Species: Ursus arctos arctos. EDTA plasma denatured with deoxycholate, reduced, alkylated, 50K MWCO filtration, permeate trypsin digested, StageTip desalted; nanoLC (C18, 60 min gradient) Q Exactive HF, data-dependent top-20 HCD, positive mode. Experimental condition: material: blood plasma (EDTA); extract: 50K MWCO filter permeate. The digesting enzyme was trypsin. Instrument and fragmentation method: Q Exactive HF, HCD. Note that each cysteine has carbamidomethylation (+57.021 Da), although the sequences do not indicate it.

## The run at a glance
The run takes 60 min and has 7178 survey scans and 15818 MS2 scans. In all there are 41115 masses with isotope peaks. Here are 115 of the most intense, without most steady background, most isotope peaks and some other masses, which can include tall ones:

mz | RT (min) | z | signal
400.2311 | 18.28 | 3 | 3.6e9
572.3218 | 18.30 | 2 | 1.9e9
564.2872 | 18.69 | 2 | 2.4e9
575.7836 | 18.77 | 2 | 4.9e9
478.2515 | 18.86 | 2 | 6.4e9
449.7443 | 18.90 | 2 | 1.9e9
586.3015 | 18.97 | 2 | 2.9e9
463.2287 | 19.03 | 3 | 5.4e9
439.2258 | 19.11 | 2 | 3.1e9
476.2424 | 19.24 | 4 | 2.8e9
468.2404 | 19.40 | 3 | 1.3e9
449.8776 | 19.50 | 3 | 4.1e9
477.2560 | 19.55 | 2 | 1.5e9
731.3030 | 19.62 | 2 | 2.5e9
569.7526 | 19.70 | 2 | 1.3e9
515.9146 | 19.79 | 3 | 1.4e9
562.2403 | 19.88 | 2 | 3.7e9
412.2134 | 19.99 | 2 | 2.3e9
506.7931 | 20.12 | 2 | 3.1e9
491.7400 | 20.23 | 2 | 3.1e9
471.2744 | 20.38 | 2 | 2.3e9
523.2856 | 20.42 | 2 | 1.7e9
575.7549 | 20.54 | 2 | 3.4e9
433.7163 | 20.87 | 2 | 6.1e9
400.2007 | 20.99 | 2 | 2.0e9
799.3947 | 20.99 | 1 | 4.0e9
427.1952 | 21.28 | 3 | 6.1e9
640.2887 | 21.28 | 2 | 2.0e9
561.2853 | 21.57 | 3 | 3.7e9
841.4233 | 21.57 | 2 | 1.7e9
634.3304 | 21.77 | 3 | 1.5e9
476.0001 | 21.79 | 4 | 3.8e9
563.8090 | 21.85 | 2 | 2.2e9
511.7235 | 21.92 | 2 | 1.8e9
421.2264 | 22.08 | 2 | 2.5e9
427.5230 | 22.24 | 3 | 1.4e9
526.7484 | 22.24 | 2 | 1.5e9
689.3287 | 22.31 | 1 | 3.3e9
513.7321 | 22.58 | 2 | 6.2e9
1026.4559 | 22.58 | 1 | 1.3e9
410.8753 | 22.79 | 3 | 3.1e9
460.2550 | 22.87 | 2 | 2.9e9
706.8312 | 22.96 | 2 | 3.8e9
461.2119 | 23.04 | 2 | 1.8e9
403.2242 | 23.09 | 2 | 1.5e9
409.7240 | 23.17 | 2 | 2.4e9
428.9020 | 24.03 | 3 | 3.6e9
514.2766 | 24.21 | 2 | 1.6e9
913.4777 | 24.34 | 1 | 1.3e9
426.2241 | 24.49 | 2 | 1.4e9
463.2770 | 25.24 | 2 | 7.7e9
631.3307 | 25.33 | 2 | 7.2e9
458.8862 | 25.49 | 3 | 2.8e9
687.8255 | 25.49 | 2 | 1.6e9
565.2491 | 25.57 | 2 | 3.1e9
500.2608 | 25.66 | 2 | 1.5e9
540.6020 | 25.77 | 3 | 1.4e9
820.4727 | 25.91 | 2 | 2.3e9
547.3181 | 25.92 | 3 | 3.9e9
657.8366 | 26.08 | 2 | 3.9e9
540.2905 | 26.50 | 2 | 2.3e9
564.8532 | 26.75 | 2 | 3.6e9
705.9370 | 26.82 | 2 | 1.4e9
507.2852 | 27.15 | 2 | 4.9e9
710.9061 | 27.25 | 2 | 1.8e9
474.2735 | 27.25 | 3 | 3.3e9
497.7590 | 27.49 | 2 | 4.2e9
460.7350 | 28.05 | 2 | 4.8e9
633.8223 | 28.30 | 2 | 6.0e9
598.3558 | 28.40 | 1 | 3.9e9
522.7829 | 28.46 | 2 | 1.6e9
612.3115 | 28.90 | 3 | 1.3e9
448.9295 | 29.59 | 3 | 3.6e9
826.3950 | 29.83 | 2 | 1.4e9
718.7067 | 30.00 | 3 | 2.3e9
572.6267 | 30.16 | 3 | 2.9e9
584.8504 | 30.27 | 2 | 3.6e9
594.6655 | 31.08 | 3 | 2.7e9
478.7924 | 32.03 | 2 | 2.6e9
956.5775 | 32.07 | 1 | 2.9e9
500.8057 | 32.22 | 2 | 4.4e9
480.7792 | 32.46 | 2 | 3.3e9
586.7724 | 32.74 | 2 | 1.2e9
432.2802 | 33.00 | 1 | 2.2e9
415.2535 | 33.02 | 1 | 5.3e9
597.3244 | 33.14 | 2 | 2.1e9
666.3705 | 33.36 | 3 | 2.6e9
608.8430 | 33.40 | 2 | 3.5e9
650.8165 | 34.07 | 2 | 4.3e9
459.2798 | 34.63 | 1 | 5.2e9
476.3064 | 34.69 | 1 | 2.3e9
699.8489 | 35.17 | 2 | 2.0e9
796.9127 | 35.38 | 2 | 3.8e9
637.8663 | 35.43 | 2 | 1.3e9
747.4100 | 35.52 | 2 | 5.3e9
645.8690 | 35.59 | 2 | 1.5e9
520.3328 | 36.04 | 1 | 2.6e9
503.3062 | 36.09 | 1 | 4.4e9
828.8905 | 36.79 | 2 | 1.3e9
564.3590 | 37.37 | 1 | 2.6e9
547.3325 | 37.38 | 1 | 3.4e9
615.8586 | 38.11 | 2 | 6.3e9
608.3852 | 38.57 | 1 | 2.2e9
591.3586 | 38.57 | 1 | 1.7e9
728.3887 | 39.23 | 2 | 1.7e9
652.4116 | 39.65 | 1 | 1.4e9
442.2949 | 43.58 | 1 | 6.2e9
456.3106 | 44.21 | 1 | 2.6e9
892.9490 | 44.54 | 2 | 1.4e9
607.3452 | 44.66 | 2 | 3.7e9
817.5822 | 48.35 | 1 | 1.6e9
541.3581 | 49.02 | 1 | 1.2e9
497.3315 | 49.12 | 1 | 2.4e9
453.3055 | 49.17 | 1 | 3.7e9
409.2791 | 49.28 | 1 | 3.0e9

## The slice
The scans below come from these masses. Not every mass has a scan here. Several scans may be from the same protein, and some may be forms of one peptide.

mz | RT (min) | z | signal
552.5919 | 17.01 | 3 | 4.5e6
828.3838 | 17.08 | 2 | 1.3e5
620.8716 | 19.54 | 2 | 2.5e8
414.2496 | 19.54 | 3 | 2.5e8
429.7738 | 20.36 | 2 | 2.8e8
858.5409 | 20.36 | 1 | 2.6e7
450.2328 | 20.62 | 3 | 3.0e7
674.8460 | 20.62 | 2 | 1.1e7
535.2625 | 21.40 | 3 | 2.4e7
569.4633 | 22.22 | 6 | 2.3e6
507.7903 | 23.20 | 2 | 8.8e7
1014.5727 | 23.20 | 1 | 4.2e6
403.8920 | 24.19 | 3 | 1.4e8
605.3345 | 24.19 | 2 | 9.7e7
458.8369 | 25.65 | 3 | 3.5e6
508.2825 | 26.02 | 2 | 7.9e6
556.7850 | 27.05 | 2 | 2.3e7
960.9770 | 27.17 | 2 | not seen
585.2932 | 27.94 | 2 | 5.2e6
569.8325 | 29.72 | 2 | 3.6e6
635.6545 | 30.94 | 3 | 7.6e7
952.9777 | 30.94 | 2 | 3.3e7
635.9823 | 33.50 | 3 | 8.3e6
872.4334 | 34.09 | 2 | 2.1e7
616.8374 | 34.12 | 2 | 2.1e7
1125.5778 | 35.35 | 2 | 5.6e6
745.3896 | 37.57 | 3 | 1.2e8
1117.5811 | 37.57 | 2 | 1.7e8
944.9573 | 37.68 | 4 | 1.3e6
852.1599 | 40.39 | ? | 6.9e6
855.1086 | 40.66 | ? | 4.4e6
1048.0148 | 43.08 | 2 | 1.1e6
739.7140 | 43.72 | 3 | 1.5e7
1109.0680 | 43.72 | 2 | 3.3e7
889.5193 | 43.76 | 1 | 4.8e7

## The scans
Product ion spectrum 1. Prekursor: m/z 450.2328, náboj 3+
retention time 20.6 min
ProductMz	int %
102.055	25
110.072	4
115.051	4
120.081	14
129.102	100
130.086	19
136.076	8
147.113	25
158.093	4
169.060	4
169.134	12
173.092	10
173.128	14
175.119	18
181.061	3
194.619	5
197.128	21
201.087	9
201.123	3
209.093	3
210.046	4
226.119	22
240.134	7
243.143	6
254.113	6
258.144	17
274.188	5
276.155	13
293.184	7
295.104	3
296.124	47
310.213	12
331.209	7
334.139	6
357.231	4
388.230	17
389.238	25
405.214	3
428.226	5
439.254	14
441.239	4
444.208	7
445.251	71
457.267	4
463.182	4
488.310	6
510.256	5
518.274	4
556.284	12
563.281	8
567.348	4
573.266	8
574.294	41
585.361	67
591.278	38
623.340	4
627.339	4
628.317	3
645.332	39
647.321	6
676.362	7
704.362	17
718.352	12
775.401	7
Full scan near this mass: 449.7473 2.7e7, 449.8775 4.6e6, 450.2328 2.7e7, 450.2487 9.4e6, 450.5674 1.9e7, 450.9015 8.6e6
Fragment ions: y1 +R at 175.119, y2 +V at 274.188, y3 +G at 331.209, y4 +G at 388.230, y4²⁺ at 194.619, y5 +G at 445.251, y6 +E at 574.294, y7 +A at 645.332, b2 +KE at 258.144, b4 +GE at 444.208, b5 +F at 591.278, b6 +I at 704.362, b7 +A at 775.401, y1-NH3 at 158.093, y5-NH3 at 428.226, y6-H2O at 556.284, b2-H2O at 240.134, b5-H2O at 573.266, a5 at 563.281, a6 at 676.362, internal GEF at 334.139, internal EGEF at 463.182, E immonium at 102.055, F immonium at 120.081
Peptide call: KEGEFIAEGGGVR - 99%
Protein: Fibrinogen alpha chain (A0A452RFM8, Ursus americanus)

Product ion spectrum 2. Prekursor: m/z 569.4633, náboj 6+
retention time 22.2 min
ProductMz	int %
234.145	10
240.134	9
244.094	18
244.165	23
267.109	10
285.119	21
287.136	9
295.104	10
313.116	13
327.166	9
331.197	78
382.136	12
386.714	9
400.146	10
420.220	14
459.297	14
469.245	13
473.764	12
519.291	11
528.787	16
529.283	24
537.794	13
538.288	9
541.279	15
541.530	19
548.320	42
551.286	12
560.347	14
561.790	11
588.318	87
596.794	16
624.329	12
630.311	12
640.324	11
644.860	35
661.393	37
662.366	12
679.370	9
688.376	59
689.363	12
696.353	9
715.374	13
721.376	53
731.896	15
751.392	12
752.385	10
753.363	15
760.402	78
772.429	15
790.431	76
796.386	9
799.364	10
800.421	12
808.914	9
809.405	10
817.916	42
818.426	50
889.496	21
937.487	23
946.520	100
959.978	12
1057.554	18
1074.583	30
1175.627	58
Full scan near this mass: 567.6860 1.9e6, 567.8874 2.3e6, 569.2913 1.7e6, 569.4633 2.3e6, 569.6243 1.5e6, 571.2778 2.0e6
Fragment ions: none made
Peptide call: unknown

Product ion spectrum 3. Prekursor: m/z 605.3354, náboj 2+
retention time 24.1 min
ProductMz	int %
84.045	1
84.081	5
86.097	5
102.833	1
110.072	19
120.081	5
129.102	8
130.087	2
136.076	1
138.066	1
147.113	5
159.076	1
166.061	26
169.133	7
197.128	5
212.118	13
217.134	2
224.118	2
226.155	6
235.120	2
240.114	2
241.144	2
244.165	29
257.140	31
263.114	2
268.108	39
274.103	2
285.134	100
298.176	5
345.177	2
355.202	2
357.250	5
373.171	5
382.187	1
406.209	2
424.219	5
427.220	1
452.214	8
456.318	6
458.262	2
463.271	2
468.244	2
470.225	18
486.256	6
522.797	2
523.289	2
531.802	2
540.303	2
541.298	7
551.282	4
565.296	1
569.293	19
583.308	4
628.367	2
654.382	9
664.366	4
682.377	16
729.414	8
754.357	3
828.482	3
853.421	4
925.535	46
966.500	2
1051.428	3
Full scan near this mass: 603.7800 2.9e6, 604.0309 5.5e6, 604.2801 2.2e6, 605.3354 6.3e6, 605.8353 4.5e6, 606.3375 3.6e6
Fragment ions: y1 +K at 147.113, y2 +P at 244.165, y3 +L at 357.250, y4 +V at 456.318, y6 +GD at 628.367, y7 +T at 729.414, y8 +V at 828.482, y9 +P at 925.535, y9²⁺ at 463.271, y10²⁺ +H at 531.802, b2 +FH at 285.134, b3 +P at 382.187, b7 at 754.357, b8 +V at 853.421, b9 +L at 966.500, y1-H2O at 129.102, y1-NH3 at 130.087, y2-H2O at 226.155, y10-H2O²⁺ at 522.797, y10-NH3²⁺ at 523.289, a2 at 257.140, internal TG at 159.076, internal PV-CO at 169.133, internal PV at 197.128, internal HP at 235.120, internal TGD at 274.103, internal PVT at 298.176, internal VTGD at 373.171, internal PVTGD at 470.225, internal PVTGDV at 569.293, K-NH3 immonium at 84.081, L/I immonium at 86.097, H immonium at 110.072, F immonium at 120.081
Peptide call: FHPVTGDVLPK - 99%
Protein: Hemopexin (HPX, A0A452SJY2, Ursus americanus)

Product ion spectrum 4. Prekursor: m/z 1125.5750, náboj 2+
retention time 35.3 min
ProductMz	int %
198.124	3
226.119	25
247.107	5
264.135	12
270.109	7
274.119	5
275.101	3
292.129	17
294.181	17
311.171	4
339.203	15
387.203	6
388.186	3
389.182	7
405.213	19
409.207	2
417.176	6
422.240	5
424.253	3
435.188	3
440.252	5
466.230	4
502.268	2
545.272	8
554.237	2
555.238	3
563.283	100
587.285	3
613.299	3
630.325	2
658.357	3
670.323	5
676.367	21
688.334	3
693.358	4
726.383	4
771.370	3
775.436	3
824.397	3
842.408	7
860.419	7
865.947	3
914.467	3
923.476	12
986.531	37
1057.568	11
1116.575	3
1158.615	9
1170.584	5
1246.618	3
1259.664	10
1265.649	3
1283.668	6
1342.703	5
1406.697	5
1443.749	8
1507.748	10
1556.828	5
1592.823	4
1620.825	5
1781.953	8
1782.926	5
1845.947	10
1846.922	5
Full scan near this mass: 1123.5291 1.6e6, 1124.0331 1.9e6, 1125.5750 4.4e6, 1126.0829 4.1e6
Fragment ions: y2 +FK at 294.181, y3 +D at 409.207, y4 +G at 466.230, y5 +P at 563.283, y6 +L at 676.367, y7 +V at 775.436, y9 +PN at 986.531, y10 +A at 1057.568, y11 +T at 1158.615, y12 +T at 1259.664, y13 +M(+15.99) at 1406.697, y14 +T at 1507.748, y15 +L at 1620.825, y17 +PQ at 1845.947, y17²⁺ at 923.476, b2 +QY at 292.129, b3 +L at 405.213, b4 +P at 502.268, b5 +Q at 630.325, y5-H2O at 545.272, y6-H2O at 658.357, y13-CH4SO at 1342.703, y14-CH4SO at 1443.749, y15-CH4SO at 1556.828, y16-H2O²⁺ at 865.947, y17-CH4SO at 1781.953, y17-H2O²⁺ at 914.467, b2-H2O at 274.119, b2-NH3 at 275.101, b3-H2O at 387.203, b3-NH3 at 388.186, b5-NH3 at 613.299, b6-NH3 at 726.383, b11-H2O at 1246.618, a2 at 264.135, precursor-H2O²⁺ at 1116.575, internal PQ-CO at 198.124, internal PQ at 226.119, internal PGD at 270.109, internal PNV at 311.171, internal LPQ at 339.203, internal PGDF at 417.176, internal PNVL at 424.253, internal PQLT at 440.252, internal PQLTM(+15.99) at 587.285, internal PQLTM(+15.99)T at 688.334
Peptide call: QYLPQLTM(+15.99)TTAPNVLPGDFK - 99%
Protein: Fibrinogen alpha chain (A0A452RFM8, Ursus americanus)

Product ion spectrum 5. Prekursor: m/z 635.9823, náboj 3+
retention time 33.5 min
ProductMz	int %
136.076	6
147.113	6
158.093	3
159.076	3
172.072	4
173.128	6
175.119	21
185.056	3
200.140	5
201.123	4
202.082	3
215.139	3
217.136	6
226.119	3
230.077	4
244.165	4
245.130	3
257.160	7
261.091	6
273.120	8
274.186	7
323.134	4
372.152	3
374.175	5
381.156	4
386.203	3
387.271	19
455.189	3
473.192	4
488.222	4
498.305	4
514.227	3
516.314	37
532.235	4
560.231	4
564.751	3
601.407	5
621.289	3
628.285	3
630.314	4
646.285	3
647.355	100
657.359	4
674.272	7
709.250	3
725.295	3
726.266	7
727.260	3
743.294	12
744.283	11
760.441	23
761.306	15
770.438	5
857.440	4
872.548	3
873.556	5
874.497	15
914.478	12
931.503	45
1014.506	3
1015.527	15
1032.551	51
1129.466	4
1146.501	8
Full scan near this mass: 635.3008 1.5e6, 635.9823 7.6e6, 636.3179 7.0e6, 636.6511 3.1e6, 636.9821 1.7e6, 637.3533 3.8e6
Fragment ions: y1 +R at 175.119, y2 +V at 274.186, y3 +I at 387.271, y4 +E at 516.314, y5 +M at 647.355, y6 +I at 760.441, y8 +GN at 931.503, y9 +T at 1032.551, b2 +N(+0.98)N at 230.077, b5 +KDS at 560.231, b6 +N at 674.272, b7 +S at 761.306, b7²⁺ at 381.156, b9²⁺ +LT at 488.222, b11 +GN at 1146.501, y1-NH3 at 158.093, y2-NH3 at 257.160, y4-H2O at 498.305, y8-NH3 at 914.478, y9-NH3 at 1015.527, b4-H2O at 455.189, b7-H2O at 743.294, b7-NH3 at 744.283, b7-H2O²⁺ at 372.152, b11-NH3 at 1129.466, b11-H2O²⁺ at 564.751, b12-H2O²⁺ at 621.289, a2 at 202.082, a5 at 532.235, internal TG at 159.076, internal GN at 172.072, internal SL-CO at 173.128, internal SL at 201.123, internal LT at 215.139, internal IM-CO at 217.136, internal IM at 245.130, internal ME at 261.091, internal TGN at 273.120, internal IME at 374.175, internal LTGN at 386.203
Peptide call: N(+0.98)NKDSNSLTGNIMEIVR - 50%; alternatively NN(+0.98)KDSNSLTGNIMEIVR - 50%
Protein: Fibrinogen alpha chain (A0A452RFM8, Ursus americanus)

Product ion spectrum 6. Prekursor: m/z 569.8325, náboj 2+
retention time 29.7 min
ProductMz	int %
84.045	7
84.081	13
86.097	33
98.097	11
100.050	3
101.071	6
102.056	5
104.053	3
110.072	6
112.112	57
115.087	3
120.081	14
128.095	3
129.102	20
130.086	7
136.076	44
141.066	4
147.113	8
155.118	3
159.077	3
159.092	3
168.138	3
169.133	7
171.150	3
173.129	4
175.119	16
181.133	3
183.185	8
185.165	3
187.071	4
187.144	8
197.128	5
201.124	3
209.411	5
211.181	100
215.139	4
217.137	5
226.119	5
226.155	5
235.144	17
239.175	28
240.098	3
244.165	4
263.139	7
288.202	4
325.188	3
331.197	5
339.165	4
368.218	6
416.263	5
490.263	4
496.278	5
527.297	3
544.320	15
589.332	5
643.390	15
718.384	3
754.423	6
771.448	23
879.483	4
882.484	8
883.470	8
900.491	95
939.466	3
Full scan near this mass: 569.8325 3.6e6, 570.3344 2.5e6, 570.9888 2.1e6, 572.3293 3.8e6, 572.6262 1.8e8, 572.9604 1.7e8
Fragment ions: y1 +R at 175.119, y2 +I at 288.202, y3 +Q at 416.263, y4 +Q at 544.320, y5 +V at 643.390, y6 +Q at 771.448, y7 +E at 900.491, b2 +(+26.02)-VI at 239.175, b3 +E at 368.218, b4 +Q at 496.278, y4-NH3 at 527.297, y6-NH3 at 754.423, y7-H2O at 882.484, y7-NH3 at 883.470, a1 at 98.097, a2 at 211.181, E-H2O immonium at 84.045, L/I immonium at 86.097, Q immonium at 101.071, E immonium at 102.056
Peptide call: (+26.02)-VIEQVQQIR - 80%; alternatively something else - 20%
Protein: Fibrinogen alpha chain (A0A452RFM8, Ursus americanus), if the peptide is right

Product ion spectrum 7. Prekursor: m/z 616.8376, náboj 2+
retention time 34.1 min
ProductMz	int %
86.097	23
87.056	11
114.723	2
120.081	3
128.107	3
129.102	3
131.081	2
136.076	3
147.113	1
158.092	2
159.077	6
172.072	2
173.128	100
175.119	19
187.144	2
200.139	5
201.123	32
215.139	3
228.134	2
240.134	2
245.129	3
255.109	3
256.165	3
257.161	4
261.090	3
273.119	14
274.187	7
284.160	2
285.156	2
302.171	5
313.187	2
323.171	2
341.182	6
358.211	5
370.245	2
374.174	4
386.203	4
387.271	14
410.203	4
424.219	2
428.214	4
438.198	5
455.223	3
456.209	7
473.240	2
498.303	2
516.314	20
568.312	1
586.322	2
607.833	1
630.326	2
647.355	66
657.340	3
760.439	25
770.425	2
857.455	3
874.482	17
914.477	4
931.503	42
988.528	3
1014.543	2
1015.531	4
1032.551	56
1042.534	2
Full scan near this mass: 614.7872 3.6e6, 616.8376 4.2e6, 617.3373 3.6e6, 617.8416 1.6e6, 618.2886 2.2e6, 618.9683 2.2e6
Fragment ions: y1 +R at 175.119, y2 +V at 274.187, y3 +I at 387.271, y4 +E at 516.314, y5 +M at 647.355, y6 +I at 760.439, y7 +N at 874.482, y8 +G at 931.503, y9 +T at 1032.551, b2 +SL at 201.123, b3 +T at 302.171, b5 +GN at 473.240, b6 +I at 586.322, y1-NH3 at 158.092, y2-NH3 at 257.161, y3-NH3 at 370.245, y4-H2O at 498.303, y5-NH3 at 630.326, y7-NH3 at 857.455, y8-NH3 at 914.477, y9-H2O at 1014.543, y9-NH3 at 1015.531, b3-H2O at 284.160, b4-H2O at 341.182, b5-H2O at 455.223, b5-NH3 at 456.209, b6-H2O at 568.312, a2 at 173.128, precursor-H2O²⁺ at 607.833, internal TG-CO at 131.081, internal TG at 159.077, internal GN at 172.072, internal LT-CO at 187.144, internal NI-CO at 200.139, internal LT at 215.139, internal NI at 228.134, internal TGN-H2O at 255.109, internal ME at 261.090, internal TGN at 273.119, internal GNI at 285.156, internal IME at 374.174, internal LTGN at 386.203, L/I immonium at 86.097, N immonium at 87.056
Peptide call: SLTGNIMEIVR - 99%
Protein: Fibrinogen alpha chain (A0A452RFM8, Ursus americanus)

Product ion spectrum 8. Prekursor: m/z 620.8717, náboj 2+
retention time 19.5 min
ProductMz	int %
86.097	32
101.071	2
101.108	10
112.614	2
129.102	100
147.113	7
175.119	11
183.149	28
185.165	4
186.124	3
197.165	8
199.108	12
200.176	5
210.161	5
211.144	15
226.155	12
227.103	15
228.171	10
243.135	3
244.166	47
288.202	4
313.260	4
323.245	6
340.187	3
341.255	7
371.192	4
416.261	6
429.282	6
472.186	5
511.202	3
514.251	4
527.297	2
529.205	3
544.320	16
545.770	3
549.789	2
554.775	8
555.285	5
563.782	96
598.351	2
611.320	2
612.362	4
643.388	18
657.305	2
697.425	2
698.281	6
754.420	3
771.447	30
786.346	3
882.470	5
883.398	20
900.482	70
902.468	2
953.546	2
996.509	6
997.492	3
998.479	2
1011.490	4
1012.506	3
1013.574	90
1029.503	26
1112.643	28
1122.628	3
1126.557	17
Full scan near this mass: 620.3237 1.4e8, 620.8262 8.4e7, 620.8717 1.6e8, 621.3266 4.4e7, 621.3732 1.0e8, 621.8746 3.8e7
Fragment ions: y1 +R at 175.119, y2 +I at 288.202, y3 +Q at 416.261, y4 +Q at 544.320, y5 +V at 643.388, y6 +Q at 771.447, y7 +E at 900.482, y8 +I at 1013.574, y9 +V at 1112.643, b2 +KV at 228.171, b3 +I at 341.255, b5 +EQ at 598.351, b6 +V at 697.425, b8 +QQ at 953.546, y4-NH3 at 527.297, y6-NH3 at 754.420, b2-H2O at 210.161, b2-NH3 at 211.144, b3-H2O at 323.245, a1 at 101.108, a2 at 200.176, a3 at 313.260, precursor-NH3²⁺ at 612.362, internal IE at 243.135, internal IEQ at 371.192, L/I immonium at 86.097, Q immonium at 101.071
Peptide call: KVIEQVQQIR - 99%
Protein: Fibrinogen alpha chain (A0A452RFM8, Ursus americanus)

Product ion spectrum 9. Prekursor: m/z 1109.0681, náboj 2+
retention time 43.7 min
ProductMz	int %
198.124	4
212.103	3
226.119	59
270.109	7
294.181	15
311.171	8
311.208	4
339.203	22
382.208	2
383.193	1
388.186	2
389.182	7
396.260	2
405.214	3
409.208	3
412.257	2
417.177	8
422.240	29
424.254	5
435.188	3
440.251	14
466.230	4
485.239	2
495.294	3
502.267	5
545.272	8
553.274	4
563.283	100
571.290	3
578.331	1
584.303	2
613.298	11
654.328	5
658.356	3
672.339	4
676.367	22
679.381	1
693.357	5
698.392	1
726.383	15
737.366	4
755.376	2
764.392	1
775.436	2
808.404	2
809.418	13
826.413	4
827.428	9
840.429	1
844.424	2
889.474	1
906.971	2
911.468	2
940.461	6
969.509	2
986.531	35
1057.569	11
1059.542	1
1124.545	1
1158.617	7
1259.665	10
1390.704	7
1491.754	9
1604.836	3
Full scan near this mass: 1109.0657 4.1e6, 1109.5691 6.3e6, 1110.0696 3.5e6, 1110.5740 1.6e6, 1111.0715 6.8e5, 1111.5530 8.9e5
Against scan 4, the neutral mass is about 33.01 Da lighter. The peaks in common include that scan's y4, y5, y6, y7, y9, y10, y11 and y12.
Fragment ions: y2 +FK at 294.181, y3 +D at 409.208, y4 +G at 466.230, y5 +P at 563.283, y6 +L at 676.367, y7 +V at 775.436, y8 +N at 889.474, y9 +P at 986.531, y10 +A at 1057.569, y11 +T at 1158.617, y12 +T at 1259.665, y13 +M at 1390.704, y14 +T at 1491.754, y15 +L at 1604.836, b3 +(-17.03)-QYL at 388.186, b4 +P at 485.239, b5 +Q at 613.298, b6 +L at 726.383, b7 +T at 827.428, y5-H2O at 545.272, y6-H2O at 658.356, y9-NH3 at 969.509, y17-NH3²⁺ at 906.971, b7-H2O at 809.418, b8-H2O at 940.461, a6 at 698.392, internal PQ-CO at 198.124, internal PN at 212.103, internal PQ at 226.119, internal PGD at 270.109, internal PNV at 311.171, internal LPQ at 339.203, internal APNV at 382.208, internal LPGD at 383.193, internal PGDF at 417.177, internal PNVL at 424.254, internal TMTT at 435.188, internal PQLT at 440.251, internal YLPQ at 502.267, internal PQLTM at 571.290, internal PNVLPG at 578.331, internal PQLTMT at 672.339
Peptide call: (-17.03)-QYLPQLTMTTAPNVLPGDFK - 99%
Protein: Fibrinogen alpha chain (A0A452RFM8, Ursus americanus)

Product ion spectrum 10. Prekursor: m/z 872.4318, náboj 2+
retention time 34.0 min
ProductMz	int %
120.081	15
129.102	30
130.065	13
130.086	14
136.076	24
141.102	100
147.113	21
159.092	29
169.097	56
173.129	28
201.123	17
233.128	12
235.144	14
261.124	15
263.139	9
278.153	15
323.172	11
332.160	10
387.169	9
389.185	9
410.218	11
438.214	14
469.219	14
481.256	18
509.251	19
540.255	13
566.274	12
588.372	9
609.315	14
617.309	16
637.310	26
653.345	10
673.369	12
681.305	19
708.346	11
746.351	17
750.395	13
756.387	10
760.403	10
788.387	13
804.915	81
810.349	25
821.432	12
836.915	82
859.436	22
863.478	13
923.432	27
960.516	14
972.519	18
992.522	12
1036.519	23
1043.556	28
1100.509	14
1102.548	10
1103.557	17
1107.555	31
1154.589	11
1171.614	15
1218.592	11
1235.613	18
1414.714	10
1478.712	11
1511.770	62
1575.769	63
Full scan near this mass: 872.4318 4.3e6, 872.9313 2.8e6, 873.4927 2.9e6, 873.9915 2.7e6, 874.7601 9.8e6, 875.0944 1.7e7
Fragment ions: y1 +K at 147.113, y2 +M at 278.153, y5 +M(+15.99)QQ at 681.305, y6 +E at 810.349, y7 +L at 923.432, y8 +L at 1036.519, y9 +A at 1107.555, y10 +Q at 1235.613, y12 +GW at 1478.712, y13 +P at 1575.769, y13²⁺ at 788.387, y14²⁺ +P at 836.915, b2 +AP at 169.097, b4 +PG at 323.172, b5 +W at 509.251, b6 +Q at 637.310, b7 +A at 708.346, b8 +L at 821.432, y1-H2O at 129.102, y1-NH3 at 130.086, y2-NH3 at 261.124, y3-NH3 at 389.185, y5-CH4SO at 617.309, y6-CH4SO at 746.351, y7-CH4SO at 859.436, y8-CH4SO at 972.519, y9-CH4SO at 1043.556, y10-CH4SO at 1171.614, y10-NH3 at 1218.592, y12-CH4SO at 1414.714, y13-CH4SO at 1511.770, y13-CH4SO²⁺ at 756.387, y14-CH4SO²⁺ at 804.915, a2 at 141.102, a5 at 481.256, a6 at 609.315, internal PPGW at 438.214, internal PGWQ at 469.219, internal PGWQA at 540.255, internal PPGWQ at 566.274, internal PGWQAL at 653.345, W immonium at 159.092
Peptide call: APPGWQALLEM(+15.99)QQMK - 99%
Protein: Fibrinogen alpha chain (A0A452RFM8, Ursus americanus)

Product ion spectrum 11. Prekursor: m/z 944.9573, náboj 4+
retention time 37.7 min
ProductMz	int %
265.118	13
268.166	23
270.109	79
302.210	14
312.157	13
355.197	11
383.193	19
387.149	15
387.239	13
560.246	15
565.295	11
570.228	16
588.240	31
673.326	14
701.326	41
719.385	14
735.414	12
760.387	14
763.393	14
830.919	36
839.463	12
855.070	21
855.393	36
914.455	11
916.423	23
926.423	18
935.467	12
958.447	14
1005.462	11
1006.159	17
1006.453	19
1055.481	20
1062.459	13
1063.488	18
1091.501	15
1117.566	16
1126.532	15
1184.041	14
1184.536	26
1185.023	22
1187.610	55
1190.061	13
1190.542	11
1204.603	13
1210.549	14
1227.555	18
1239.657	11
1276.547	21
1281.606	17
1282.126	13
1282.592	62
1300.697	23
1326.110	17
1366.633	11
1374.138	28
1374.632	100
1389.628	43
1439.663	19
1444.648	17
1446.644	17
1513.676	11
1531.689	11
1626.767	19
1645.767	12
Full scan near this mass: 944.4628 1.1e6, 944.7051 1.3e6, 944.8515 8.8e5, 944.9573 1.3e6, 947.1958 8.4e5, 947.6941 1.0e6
Fragment ions: y7 at 839.463, y17²⁺ at 1055.481, y19²⁺ +AA at 1126.532, y20²⁺ +D at 1184.041, y22³⁺ +PV at 855.070, y24²⁺ +PS at 1374.138, y24³⁺ at 916.423, y27³⁺ +PGI at 1005.462, y29²⁺ +EF at 1645.767, b6 at 760.387, b8 +PG at 914.455, y20²⁺+i at 1184.536, y24²⁺+i at 1374.632
Peptide call: LLQEEFPGIPSPVDAAVECHRGECQDEGVLFFK as its M+3 isotope - 85%; alternatively something else - 15%
Protein: Hemopexin (HPX, A0A452SJY2, Ursus americanus)

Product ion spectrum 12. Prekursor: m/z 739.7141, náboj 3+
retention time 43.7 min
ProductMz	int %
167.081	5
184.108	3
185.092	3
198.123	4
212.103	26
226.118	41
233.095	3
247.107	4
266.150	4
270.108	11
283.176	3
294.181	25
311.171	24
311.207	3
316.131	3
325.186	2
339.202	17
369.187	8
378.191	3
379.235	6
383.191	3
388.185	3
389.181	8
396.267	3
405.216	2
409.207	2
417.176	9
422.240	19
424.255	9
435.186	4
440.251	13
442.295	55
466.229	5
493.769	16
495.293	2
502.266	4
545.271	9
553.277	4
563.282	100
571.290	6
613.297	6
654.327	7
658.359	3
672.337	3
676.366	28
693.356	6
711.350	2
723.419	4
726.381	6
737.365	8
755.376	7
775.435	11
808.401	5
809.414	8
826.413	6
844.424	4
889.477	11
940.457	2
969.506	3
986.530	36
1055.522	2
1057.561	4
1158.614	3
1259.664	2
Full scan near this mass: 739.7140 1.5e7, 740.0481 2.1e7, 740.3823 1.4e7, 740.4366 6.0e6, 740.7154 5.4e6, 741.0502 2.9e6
The same neutral mass as scan 9, at another charge and at about the same time. Shared peaks include that scan's y5, y6, y7, y8, y9, y10, y11 and y12.
Fragment ions: y2 +FK at 294.181, y3 +D at 409.207, y4 +G at 466.229, y5 +P at 563.282, y6 +L at 676.366, y7 +V at 775.435, y8 +N at 889.477, y9 +P at 986.530, y9²⁺ at 493.769, y10 +A at 1057.561, y11 +T at 1158.614, y12 +T at 1259.664, b3 +(-17.03)-QYL at 388.185, b5 +PQ at 613.297, b6 +L at 726.381, y5-H2O at 545.271, y6-H2O at 658.359, y9-NH3 at 969.506, b7-H2O at 809.414, b8-H2O at 940.457, a2 at 247.107, internal PN-CO at 184.108, internal PQ-CO at 198.123, internal PN at 212.103, internal PQ at 226.118, internal TM at 233.095, internal PGD at 270.108, internal PNV at 311.171, internal LPQ at 339.202, internal LPGD at 383.191, internal PGDF at 417.176, internal PNVL at 424.255, internal PQLT at 440.251, internal YLPQ at 502.266, internal PQLTM at 571.290, internal PQLTMT at 672.337
Peptide call: (-17.03)-QYLPQLTMTTAPNVLPGDFK - 99%
Protein: Fibrinogen alpha chain (A0A452RFM8, Ursus americanus)

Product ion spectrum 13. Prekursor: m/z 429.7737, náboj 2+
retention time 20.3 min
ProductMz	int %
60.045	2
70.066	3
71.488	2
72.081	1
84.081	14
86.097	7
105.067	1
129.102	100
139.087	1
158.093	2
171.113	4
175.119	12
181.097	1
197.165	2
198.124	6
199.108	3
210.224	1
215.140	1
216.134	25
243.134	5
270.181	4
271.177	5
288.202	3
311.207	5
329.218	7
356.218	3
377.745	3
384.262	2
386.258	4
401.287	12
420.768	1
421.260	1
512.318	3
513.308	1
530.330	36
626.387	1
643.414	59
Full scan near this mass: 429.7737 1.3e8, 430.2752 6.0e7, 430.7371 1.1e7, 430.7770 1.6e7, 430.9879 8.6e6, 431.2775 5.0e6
Fragment ions: y1 +R at 175.119, y2 +L at 288.202, y3 +I at 401.287, y4 +E at 530.330, y5 +I at 643.414, y6²⁺ +K at 386.258, b2 +SK at 216.134, b3 +I at 329.218, y1-NH3 at 158.093, y2-NH3 at 271.177, y3-NH3 at 384.262, y4-H2O at 512.318, y4-NH3 at 513.308, y5-NH3 at 626.387, y6-NH3²⁺ at 377.745, b2-H2O at 198.124, b2-NH3 at 199.108, b3-H2O at 311.207, a1 at 60.045, precursor-H2O²⁺ at 420.768, precursor-NH3²⁺ at 421.260, internal IE-CO at 215.140, internal IE at 243.134, internal IEI at 356.218, K-NH3 immonium at 84.081, L/I immonium at 86.097
Peptide call: SKIEILR - 99%
Protein: Fibrinogen alpha chain (A0A452RFM8, Ursus americanus)

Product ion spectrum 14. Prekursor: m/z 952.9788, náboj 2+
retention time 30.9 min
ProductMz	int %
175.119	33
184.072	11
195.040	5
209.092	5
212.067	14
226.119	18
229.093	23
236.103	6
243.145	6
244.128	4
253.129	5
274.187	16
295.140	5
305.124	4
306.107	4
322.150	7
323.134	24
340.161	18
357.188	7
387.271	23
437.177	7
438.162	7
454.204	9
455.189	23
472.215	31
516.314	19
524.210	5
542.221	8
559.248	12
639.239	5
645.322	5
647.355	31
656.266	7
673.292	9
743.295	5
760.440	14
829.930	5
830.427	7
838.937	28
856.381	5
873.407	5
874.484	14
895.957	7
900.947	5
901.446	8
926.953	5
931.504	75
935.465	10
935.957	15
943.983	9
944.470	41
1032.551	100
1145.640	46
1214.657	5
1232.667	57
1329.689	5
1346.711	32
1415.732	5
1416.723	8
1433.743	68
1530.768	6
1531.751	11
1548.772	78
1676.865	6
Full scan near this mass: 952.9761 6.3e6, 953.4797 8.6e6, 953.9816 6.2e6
Against scan 7, this peptide measures about 672.28 Da heavier. Shared peaks include scan 7's y2, y3, y4, y5, y6, y7, y8 and y9. Moved by the same mass: that scan's b2 to 873.407 (b8 here).
Fragment ions: y1 +R at 175.119, y2 +V at 274.187, y3 +I at 387.271, y4 +E at 516.314, y5 +M at 647.355, y6 +I at 760.440, y7 +N at 874.484, y8 +G at 931.504, y9 +T at 1032.551, y10 +L at 1145.640, y11 +S at 1232.667, y12 +N at 1346.711, y13 +S at 1433.743, y14 +D at 1548.772, y15 +K at 1676.865, y15²⁺ at 838.937, y16²⁺ +N at 895.957, b2 +NN at 229.093, b3 +K at 357.188, b4 +D at 472.215, b5 +S at 559.248, b6 +N at 673.292, b8 +SL at 873.407, y11-H2O at 1214.657, y12-NH3 at 1329.689, y13-H2O at 1415.732, y13-NH3 at 1416.723, y14-H2O at 1530.768, y14-NH3 at 1531.751, y15-H2O²⁺ at 829.930, y15-NH3²⁺ at 830.427, b2-NH3 at 212.067, b3-NH3 at 340.161, b4-H2O at 454.204, b4-NH3 at 455.189, b5-NH3 at 542.221, b6-NH3 at 656.266, b7-NH3 at 743.295, b8-NH3 at 856.381, precursor-NH3²⁺ at 944.470, internal NK at 243.145, internal KD at 244.128
Peptide call: NNKDSNSLTGNIMEIVR - 99%
Protein: Fibrinogen alpha chain (A0A452RFM8, Ursus americanus)

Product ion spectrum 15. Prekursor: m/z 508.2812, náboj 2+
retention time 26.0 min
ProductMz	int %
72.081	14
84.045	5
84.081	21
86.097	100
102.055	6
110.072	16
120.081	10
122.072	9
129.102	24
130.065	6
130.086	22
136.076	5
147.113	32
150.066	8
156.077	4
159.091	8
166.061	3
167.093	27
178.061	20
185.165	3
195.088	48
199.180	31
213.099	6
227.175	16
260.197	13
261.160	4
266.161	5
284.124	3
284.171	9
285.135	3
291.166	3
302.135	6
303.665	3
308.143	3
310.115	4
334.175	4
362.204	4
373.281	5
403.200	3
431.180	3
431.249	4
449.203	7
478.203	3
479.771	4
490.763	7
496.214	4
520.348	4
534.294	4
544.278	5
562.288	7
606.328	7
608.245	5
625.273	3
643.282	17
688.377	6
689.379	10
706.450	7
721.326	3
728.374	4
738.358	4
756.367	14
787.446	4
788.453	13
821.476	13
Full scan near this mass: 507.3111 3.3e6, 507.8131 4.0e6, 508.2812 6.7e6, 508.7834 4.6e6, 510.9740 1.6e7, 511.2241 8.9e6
Fragment ions: y1 +K at 147.113, y2 +I at 260.197, y3 +L at 373.281, y4 +F at 520.348, y6 +SV at 706.450, y7 +N(+0.98) at 821.476, y8²⁺ +H at 479.771, b2 +GH at 195.088, b3 +N(+0.98) at 310.115, b5 +SV at 496.214, b6 +F at 643.282, b7 +L at 756.367, y1-H2O at 129.102, y1-NH3 at 130.086, b5-H2O at 478.203, b6-H2O at 625.273, b7-H2O at 738.358, a2 at 167.093, a7 at 728.374, internal LI-CO at 199.180, internal LI at 227.175, internal FL at 261.160, internal N(+0.98)SV-H2O at 284.124, internal N(+0.98)SV at 302.135, internal SVF at 334.175, internal N(+0.98)SVF at 449.203, V immonium at 72.081, K-NH3 immonium at 84.081, L/I immonium at 86.097, H immonium at 110.072, F immonium at 120.081
Peptide call: GHN(+0.98)SVFLIK - 99%
Protein: Hemopexin (HPX, A0A452SJY2, Ursus americanus)

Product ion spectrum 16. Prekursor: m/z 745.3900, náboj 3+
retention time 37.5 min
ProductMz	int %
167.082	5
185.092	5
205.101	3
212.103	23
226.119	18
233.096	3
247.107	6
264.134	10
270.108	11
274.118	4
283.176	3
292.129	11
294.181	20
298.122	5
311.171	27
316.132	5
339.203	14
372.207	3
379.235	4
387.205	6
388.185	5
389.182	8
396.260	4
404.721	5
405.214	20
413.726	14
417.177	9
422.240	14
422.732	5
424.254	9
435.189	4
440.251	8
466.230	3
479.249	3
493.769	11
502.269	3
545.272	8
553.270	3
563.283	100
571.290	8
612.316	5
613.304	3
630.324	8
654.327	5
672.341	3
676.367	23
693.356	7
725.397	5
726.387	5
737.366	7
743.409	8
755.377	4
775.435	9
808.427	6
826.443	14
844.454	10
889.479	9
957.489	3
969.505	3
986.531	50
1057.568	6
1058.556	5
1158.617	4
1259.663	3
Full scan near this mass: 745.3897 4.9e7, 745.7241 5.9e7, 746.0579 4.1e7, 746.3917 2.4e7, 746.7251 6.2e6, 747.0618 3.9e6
Relative to scan 4, the neutral mass is about 15.99 Da lighter. Shared peaks include that scan's y4, y5, y6, y7, y9, y10, y11 and y12.
Fragment ions: y2 +FK at 294.181, y4 +GD at 466.230, y5 +P at 563.283, y6 +L at 676.367, y7 +V at 775.435, y8 +N at 889.479, y9 +P at 986.531, y9²⁺ at 493.769, y10 +A at 1057.568, y11 +T at 1158.617, y12 +T at 1259.663, b2 +QY at 292.129, b3 +L at 405.214, b4 +P at 502.269, b5 +Q at 630.324, b6 +L at 743.409, b7 +T at 844.454, y5-H2O at 545.272, y9-NH3 at 969.505, b2-H2O at 274.118, b3-H2O at 387.205, b3-NH3 at 388.185, b5-H2O at 612.316, b5-NH3 at 613.304, b6-H2O at 725.397, b6-NH3 at 726.387, b7-H2O at 826.443, b8-H2O at 957.489, a2 at 264.134, internal TM-CO at 205.101, internal PN at 212.103, internal PQ at 226.119, internal TM at 233.096, internal PGD at 270.108, internal PNV at 311.171, internal LPQ at 339.203, internal PGDF at 417.177, internal PNVL at 424.254, internal TMTT at 435.189, internal PQLT at 440.251, internal PQLTM at 571.290, internal PQLTMT at 672.341
Peptide call: QYLPQLTMTTAPNVLPGDFK - 99%
Protein: Fibrinogen alpha chain (A0A452RFM8, Ursus americanus)

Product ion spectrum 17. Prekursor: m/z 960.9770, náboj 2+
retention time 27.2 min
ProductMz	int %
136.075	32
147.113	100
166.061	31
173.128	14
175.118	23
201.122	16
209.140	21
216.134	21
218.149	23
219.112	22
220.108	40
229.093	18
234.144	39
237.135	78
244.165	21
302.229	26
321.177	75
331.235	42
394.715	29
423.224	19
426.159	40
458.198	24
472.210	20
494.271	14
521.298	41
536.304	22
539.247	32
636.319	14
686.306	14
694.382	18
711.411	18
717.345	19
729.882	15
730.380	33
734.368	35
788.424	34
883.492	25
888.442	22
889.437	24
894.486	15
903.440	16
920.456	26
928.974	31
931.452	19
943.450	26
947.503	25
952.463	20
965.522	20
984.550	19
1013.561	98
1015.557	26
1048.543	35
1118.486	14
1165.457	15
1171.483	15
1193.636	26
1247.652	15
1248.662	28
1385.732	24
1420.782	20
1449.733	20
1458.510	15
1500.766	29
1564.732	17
Relative to scan 14, the neutral mass is about 16.00 Da heavier. The peaks in common include scan 14's b2, b4 and y1. Shifted by that mass: that scan's y8 to 947.503, y9 to 1048.543, y11 to 1248.662, y13 to 1449.733.
Fragment ions: y1 +R at 175.118, y8 at 947.503, y9 +T at 1048.543, y11 +SL at 1248.662, y13 +SN at 1449.733, y14 +D at 1564.732, b2 +NN at 229.093, b4 +KD at 472.210, y8-CH4SO at 883.492, y9-CH4SO at 984.550, y13-CH4SO at 1385.732, y14-CH4SO at 1500.766, precursor-CH4SO²⁺ at 928.974, precursor-NH3²⁺ at 952.463
Peptide call: NNKDSNSLTGNIM(+15.99)EIVR - 90%
Protein: Fibrinogen alpha chain (A0A452RFM8, Ursus americanus)

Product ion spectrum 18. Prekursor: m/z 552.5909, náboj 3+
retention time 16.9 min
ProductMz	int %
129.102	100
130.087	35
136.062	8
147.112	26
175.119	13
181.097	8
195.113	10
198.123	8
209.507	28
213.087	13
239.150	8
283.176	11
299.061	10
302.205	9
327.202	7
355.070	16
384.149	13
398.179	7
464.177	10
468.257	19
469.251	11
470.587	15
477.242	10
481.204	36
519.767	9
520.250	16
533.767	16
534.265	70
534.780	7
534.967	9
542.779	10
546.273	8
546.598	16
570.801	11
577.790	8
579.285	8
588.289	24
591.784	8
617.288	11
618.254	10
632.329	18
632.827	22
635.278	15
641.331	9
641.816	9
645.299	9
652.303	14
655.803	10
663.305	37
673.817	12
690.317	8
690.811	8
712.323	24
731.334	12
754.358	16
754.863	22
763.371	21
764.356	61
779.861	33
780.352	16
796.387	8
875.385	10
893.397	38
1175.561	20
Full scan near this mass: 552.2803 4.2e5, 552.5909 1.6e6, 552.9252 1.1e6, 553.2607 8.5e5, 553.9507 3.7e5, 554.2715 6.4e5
Fragment ions: y1 +R at 175.119, y5 at 477.242, y6 +G at 534.265, y7 +E at 663.305, y8 +T at 764.356, y9 +E at 893.397, y12 +PGK at 1175.561, y12²⁺ at 588.289, y13²⁺ +N at 645.299, y14²⁺ +G at 673.817, y15²⁺ +D at 731.334, y16²⁺ +P at 779.861, b2 +PP at 195.113, b5 +DGN at 481.204, b7 +PG at 635.278, b8 +K at 763.371, b15²⁺ at 690.811, y12-H2O²⁺ at 579.285, b5-NH3 at 464.177, b7-NH3 at 618.254, b9-NH3 at 875.385, precursor-H2O³⁺ at 546.598, internal PD at 213.087, internal PGK at 283.176, internal PDGN at 384.149
Peptide call: PPDGNPGKETEGGSGTR - 99%
Protein: Hemopexin (HPX, A0A452SJY2, Ursus americanus)

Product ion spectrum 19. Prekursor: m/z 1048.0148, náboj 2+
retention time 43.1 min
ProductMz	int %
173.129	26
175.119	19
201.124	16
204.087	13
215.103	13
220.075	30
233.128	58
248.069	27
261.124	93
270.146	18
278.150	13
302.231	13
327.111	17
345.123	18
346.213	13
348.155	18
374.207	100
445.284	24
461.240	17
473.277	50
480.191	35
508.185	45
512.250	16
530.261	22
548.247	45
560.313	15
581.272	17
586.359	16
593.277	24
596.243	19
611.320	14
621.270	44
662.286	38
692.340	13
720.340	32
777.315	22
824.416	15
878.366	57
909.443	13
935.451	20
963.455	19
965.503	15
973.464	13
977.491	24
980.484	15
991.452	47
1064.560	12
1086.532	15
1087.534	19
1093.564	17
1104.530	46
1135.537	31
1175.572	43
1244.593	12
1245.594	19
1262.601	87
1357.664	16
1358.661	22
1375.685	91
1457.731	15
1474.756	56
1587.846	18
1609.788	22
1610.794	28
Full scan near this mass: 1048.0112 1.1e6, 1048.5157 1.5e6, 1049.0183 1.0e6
Fragment ions: y5 at 548.247, y6 +N at 662.286, y7 +D at 777.315, y8 +T at 878.366, y9 +L at 991.452, y10 +L at 1104.530, y11 +A at 1175.572, y12 +S at 1262.601, y13 +L at 1375.685, y14 +V at 1474.756, y15 +L at 1587.846, b2 +CS at 248.069, b3 +P at 345.123, b4 +Y at 508.185, b5 +L at 621.270, b6 +V at 720.340, y10-H2O at 1086.532, y12-H2O at 1244.593, y13-H2O at 1357.664, y13-NH3 at 1358.661, y14-NH3 at 1457.731, b3-H2O at 327.111, a2 at 220.075, a4 at 480.191, a5 at 593.277, a6 at 692.340, internal LS-CO at 173.129, internal LS at 201.124, internal PY-CO at 233.128, internal PY at 261.124, internal SPY at 348.155, internal PYL at 374.207, internal SPYL at 461.240, internal PYLV at 473.277, internal PYLVL at 586.359, y10-H2O+i at 1087.534
Peptide call: CSPYLVLSALLTDNHGATY - 99%
Protein: Hemopexin (HPX, A0A452SJY2, Ursus americanus)

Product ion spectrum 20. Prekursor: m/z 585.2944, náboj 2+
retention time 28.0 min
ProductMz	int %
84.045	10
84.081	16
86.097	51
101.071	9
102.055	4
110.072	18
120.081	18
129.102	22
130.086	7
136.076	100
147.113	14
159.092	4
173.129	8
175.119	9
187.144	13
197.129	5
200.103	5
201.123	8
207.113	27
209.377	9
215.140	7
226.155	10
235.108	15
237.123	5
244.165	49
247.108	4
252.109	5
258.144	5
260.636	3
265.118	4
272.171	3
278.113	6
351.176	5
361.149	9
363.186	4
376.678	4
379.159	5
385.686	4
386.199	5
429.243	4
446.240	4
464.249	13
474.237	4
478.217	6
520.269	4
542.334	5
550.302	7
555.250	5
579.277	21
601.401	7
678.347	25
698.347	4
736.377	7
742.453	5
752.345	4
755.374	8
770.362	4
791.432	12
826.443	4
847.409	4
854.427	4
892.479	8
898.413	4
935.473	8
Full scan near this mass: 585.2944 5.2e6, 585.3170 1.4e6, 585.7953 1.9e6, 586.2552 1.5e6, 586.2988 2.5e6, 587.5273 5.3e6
Fragment ions: y1 +K at 147.113, y2 +P at 244.165, y4 +GY at 464.249, y5 +D at 579.277, y6 +V at 678.347, y7 +L at 791.432, y8 +T at 892.479, b3 +GGY at 278.113, b4 +T at 379.159, y1-H2O at 129.102, y1-NH3 at 130.086, y2-H2O at 226.155, y4-H2O at 446.240, b4-H2O at 361.149, b5-H2O at 474.237, internal TL-CO at 187.144, internal TL-H2O at 197.129, internal TL at 215.140, internal YT-CO at 237.123, internal YT-H2O at 247.108, internal YT at 265.118, K-NH3 immonium at 84.081, L/I immonium at 86.097, Y immonium at 136.076
Peptide call: GGYTLVDGYPK - 99%
Protein: Hemopexin (HPX, A0A452SJY2, Ursus americanus)

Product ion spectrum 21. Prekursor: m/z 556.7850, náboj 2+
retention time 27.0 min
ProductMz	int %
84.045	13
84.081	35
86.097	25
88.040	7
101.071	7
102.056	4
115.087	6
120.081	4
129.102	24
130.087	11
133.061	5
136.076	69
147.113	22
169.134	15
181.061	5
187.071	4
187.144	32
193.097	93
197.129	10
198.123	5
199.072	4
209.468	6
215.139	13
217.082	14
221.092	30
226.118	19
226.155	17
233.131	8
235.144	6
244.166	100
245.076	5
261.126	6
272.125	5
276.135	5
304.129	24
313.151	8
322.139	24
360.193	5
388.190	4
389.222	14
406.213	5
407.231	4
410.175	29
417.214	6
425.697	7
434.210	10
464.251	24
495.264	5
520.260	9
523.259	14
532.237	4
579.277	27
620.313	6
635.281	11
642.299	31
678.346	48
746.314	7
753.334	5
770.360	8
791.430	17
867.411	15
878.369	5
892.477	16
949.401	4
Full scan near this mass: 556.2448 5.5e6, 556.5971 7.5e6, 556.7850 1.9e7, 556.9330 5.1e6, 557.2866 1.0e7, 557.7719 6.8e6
Compared with scan 20, the neutral mass is about 57.02 Da lighter. The peaks in common include scan 20's y1, y2, y4, y5, y6, y7 and y8. Shifted by that mass: scan 20's b3 to 221.092 (b2 here), b4 to 322.139 (b3 here).
Fragment ions: y1 +K at 147.113, y2 +P at 244.166, y3 +Y at 407.231, y4 +G at 464.251, y5 +D at 579.277, y6 +V at 678.346, y7 +L at 791.430, y8 +T at 892.477, b2 +GY at 221.092, b3 +T at 322.139, y1-H2O at 129.102, y1-NH3 at 130.087, y2-H2O at 226.155, b3-H2O at 304.129, b4-H2O at 417.214, a2 at 193.097, internal TL-CO at 187.144, internal TL-H2O at 197.129, internal TL at 215.139, internal YP at 261.126, internal VDG at 272.125, K-NH3 immonium at 84.081, L/I immonium at 86.097, D immonium at 88.040, Y immonium at 136.076
Peptide call: GYTLVDGYPK - 99%
Protein: Hemopexin (HPX, A0A452SJY2, Ursus americanus)

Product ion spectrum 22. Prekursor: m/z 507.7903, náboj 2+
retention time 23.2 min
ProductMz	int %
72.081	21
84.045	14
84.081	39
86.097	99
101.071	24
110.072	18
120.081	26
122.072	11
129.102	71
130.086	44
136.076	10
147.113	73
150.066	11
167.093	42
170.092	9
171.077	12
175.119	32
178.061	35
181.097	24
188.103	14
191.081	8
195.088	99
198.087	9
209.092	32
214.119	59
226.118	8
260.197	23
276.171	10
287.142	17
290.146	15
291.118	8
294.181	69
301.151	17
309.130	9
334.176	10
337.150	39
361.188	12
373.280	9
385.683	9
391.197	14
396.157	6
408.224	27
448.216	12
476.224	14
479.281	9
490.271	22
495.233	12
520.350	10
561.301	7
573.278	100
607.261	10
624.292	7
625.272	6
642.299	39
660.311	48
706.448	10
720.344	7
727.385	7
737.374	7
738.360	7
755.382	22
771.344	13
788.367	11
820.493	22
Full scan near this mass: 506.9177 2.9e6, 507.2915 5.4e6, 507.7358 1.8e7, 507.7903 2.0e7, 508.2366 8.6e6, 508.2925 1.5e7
Compared with scan 15, this peptide measures about 0.98 Da lighter. Recurring here: that scan's b2, y1, y2, y3, y4 and y6. Shifted by that mass: that scan's b3 to 309.130, b5 to 495.233, b6 to 642.299, b7 to 755.382, y7 to 820.493.
Fragment ions: y1 +K at 147.113, y2 +I at 260.197, y3 +L at 373.280, y4 +F at 520.350, y6 +SV at 706.448, y7 +N at 820.493, y8²⁺ +H at 479.281, b2 +GH at 195.088, b3 +N at 309.130, b5 +SV at 495.233, b6 +F at 642.299, b7 +L at 755.382, y1-H2O at 129.102, y1-NH3 at 130.086, b3-H2O at 291.118, b6-H2O at 624.292, b6-NH3 at 625.272, b7-H2O at 737.374, b7-NH3 at 738.360, a2 at 167.093, a7 at 727.385, internal NSV at 301.151, internal SVF at 334.176, internal NSVF at 448.216, V immonium at 72.081, K-NH3 immonium at 84.081, L/I immonium at 86.097, H immonium at 110.072, F immonium at 120.081
Peptide call: GHNSVFLIK - 99%
Protein: Hemopexin (HPX, A0A452SJY2, Ursus americanus)

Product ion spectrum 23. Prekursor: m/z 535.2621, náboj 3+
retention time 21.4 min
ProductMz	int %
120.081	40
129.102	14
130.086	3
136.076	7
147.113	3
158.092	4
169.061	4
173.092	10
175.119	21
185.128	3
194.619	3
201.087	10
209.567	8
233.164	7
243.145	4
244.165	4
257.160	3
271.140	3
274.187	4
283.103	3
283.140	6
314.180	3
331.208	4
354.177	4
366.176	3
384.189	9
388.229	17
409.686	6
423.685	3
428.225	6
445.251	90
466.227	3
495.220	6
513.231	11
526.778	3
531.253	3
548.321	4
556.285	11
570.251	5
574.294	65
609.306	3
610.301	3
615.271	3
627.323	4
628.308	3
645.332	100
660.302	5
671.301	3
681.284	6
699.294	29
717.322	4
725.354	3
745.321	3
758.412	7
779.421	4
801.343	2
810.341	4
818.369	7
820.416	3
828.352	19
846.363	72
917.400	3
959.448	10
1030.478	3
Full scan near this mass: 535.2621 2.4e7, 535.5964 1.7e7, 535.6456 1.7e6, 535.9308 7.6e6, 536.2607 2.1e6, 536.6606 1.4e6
Compared with scan 1, the neutral mass is about 255.09 Da heavier. Shared peaks include scan 1's y1, y2, y3, y4, y4²⁺, y5, y6 and y7. Shifted by that mass: scan 1's b2 to 513.231 (b5 here), b4 to 699.294 (b7 here), b5 to 846.363 (b8 here), b6 to 959.448 (b9 here), b7 to 1030.478 (b10 here).
Fragment ions: y1 +R at 175.119, y2 +V at 274.187, y3 +G at 331.208, y4 +G at 388.229, y4²⁺ at 194.619, y5 +G at 445.251, y6 +E at 574.294, y7 +A at 645.332, y8 +I at 758.412, b4 at 384.189, b5 +E at 513.231, b6 +G at 570.251, b7 +E at 699.294, b8 +F at 846.363, b8²⁺ at 423.685, b9 +I at 959.448, b10 +A at 1030.478, y1-NH3 at 158.092, y2-NH3 at 257.160, y3-NH3 at 314.180, y5-NH3 at 428.225, y6-H2O at 556.285, y7-H2O at 627.323, y7-NH3 at 628.308, b4-H2O at 366.176, b5-H2O at 495.220, b7-H2O at 681.284, b8-H2O at 828.352, a7 at 671.301, a8 at 818.369, internal AE-CO at 173.092, internal IA at 185.128, internal AE at 201.087, internal GGGV at 271.140, internal D(-18.01)GK at 283.140, F immonium at 120.081
Peptide call: TD(-18.01)GKEGEFIAEGGGVR - 50%; alternatively T(-18.01)DGKEGEFIAEGGGVR - 35%; alternatively something else - 15%
Protein: Fibrinogen alpha chain (A0A452RFM8, Ursus americanus)

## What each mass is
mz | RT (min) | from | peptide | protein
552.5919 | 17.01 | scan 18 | PPDGNPGKETEGGSGTR | HPX
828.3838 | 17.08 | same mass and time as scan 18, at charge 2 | PPDGNPGKETEGGSGTR | HPX
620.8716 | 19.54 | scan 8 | KVIEQVQQIR | Fibrinogen alpha chain (A0A452RFM8)
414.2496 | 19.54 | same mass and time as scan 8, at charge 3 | KVIEQVQQIR | Fibrinogen alpha chain (A0A452RFM8)
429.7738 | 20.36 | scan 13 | SKIEILR | Fibrinogen alpha chain (A0A452RFM8)
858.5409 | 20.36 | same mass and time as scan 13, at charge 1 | SKIEILR | Fibrinogen alpha chain (A0A452RFM8)
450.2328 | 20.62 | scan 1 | KEGEFIAEGGGVR | Fibrinogen alpha chain (A0A452RFM8)
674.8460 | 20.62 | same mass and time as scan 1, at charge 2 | KEGEFIAEGGGVR | Fibrinogen alpha chain (A0A452RFM8)
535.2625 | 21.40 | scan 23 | TD(-18.01)GKEGEFIAEGGGVR (site uncertain) | Fibrinogen alpha chain (A0A452RFM8)
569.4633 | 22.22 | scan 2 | not assigned | -
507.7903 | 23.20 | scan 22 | GHNSVFLIK | HPX
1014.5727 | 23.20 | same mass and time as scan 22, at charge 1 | GHNSVFLIK | HPX
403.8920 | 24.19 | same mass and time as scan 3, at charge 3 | FHPVTGDVLPK | HPX
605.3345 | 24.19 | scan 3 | FHPVTGDVLPK | HPX
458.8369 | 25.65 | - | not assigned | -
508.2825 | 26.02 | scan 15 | GHN(+0.98)SVFLIK | HPX
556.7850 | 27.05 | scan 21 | GYTLVDGYPK | HPX
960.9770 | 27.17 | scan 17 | NNKDSNSLTGNIM(+15.99)EIVR | Fibrinogen alpha chain (A0A452RFM8)
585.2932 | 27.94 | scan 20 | GGYTLVDGYPK | HPX
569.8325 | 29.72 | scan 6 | (+26.02)-VIEQVQQIR (uncertain) | Fibrinogen alpha chain (A0A452RFM8), if the peptide is right
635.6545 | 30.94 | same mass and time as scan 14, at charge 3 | NNKDSNSLTGNIMEIVR | Fibrinogen alpha chain (A0A452RFM8)
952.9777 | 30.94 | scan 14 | NNKDSNSLTGNIMEIVR | Fibrinogen alpha chain (A0A452RFM8)
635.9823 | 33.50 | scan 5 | N(+0.98)NKDSNSLTGNIMEIVR (site uncertain) | Fibrinogen alpha chain (A0A452RFM8)
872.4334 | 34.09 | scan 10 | APPGWQALLEM(+15.99)QQMK | Fibrinogen alpha chain (A0A452RFM8)
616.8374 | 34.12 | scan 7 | SLTGNIMEIVR | Fibrinogen alpha chain (A0A452RFM8)
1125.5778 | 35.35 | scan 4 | QYLPQLTM(+15.99)TTAPNVLPGDFK | Fibrinogen alpha chain (A0A452RFM8)
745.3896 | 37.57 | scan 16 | QYLPQLTMTTAPNVLPGDFK | Fibrinogen alpha chain (A0A452RFM8)
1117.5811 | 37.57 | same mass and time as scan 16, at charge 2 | QYLPQLTMTTAPNVLPGDFK | Fibrinogen alpha chain (A0A452RFM8)
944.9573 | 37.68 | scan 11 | LLQEEFPGIPSPVDAAVECHRGECQDEGVLFFK as its M+3 isotope | HPX
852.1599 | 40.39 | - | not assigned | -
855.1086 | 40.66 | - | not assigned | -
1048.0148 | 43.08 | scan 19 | CSPYLVLSALLTDNHGATY | HPX
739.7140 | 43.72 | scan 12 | (-17.03)-QYLPQLTMTTAPNVLPGDFK | Fibrinogen alpha chain (A0A452RFM8)
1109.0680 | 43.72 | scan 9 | (-17.03)-QYLPQLTMTTAPNVLPGDFK | Fibrinogen alpha chain (A0A452RFM8)
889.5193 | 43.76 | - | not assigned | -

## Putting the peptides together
- Scans 1, 4, 5, 7, 8, 9, 10, 12, 13, 14, 16, 17 and 23: 8 peptides of Fibrinogen alpha chain (A0A452RFM8, Ursus americanus). These scans cover residues 20-35, 98-114, 136-142, 144-153, 219-238 and 244-258 of its 1064 residues. Scan 6 may belong here too.
- Scans 3, 11, 15, 18, 19, 20, 21 and 22: 7 peptides of Hemopexin (HPX, A0A452SJY2, Ursus americanus). These scans cover residues 27-43, 106-114, 133-165, 211-221, 259-277 and 335-345 of its 464 residues.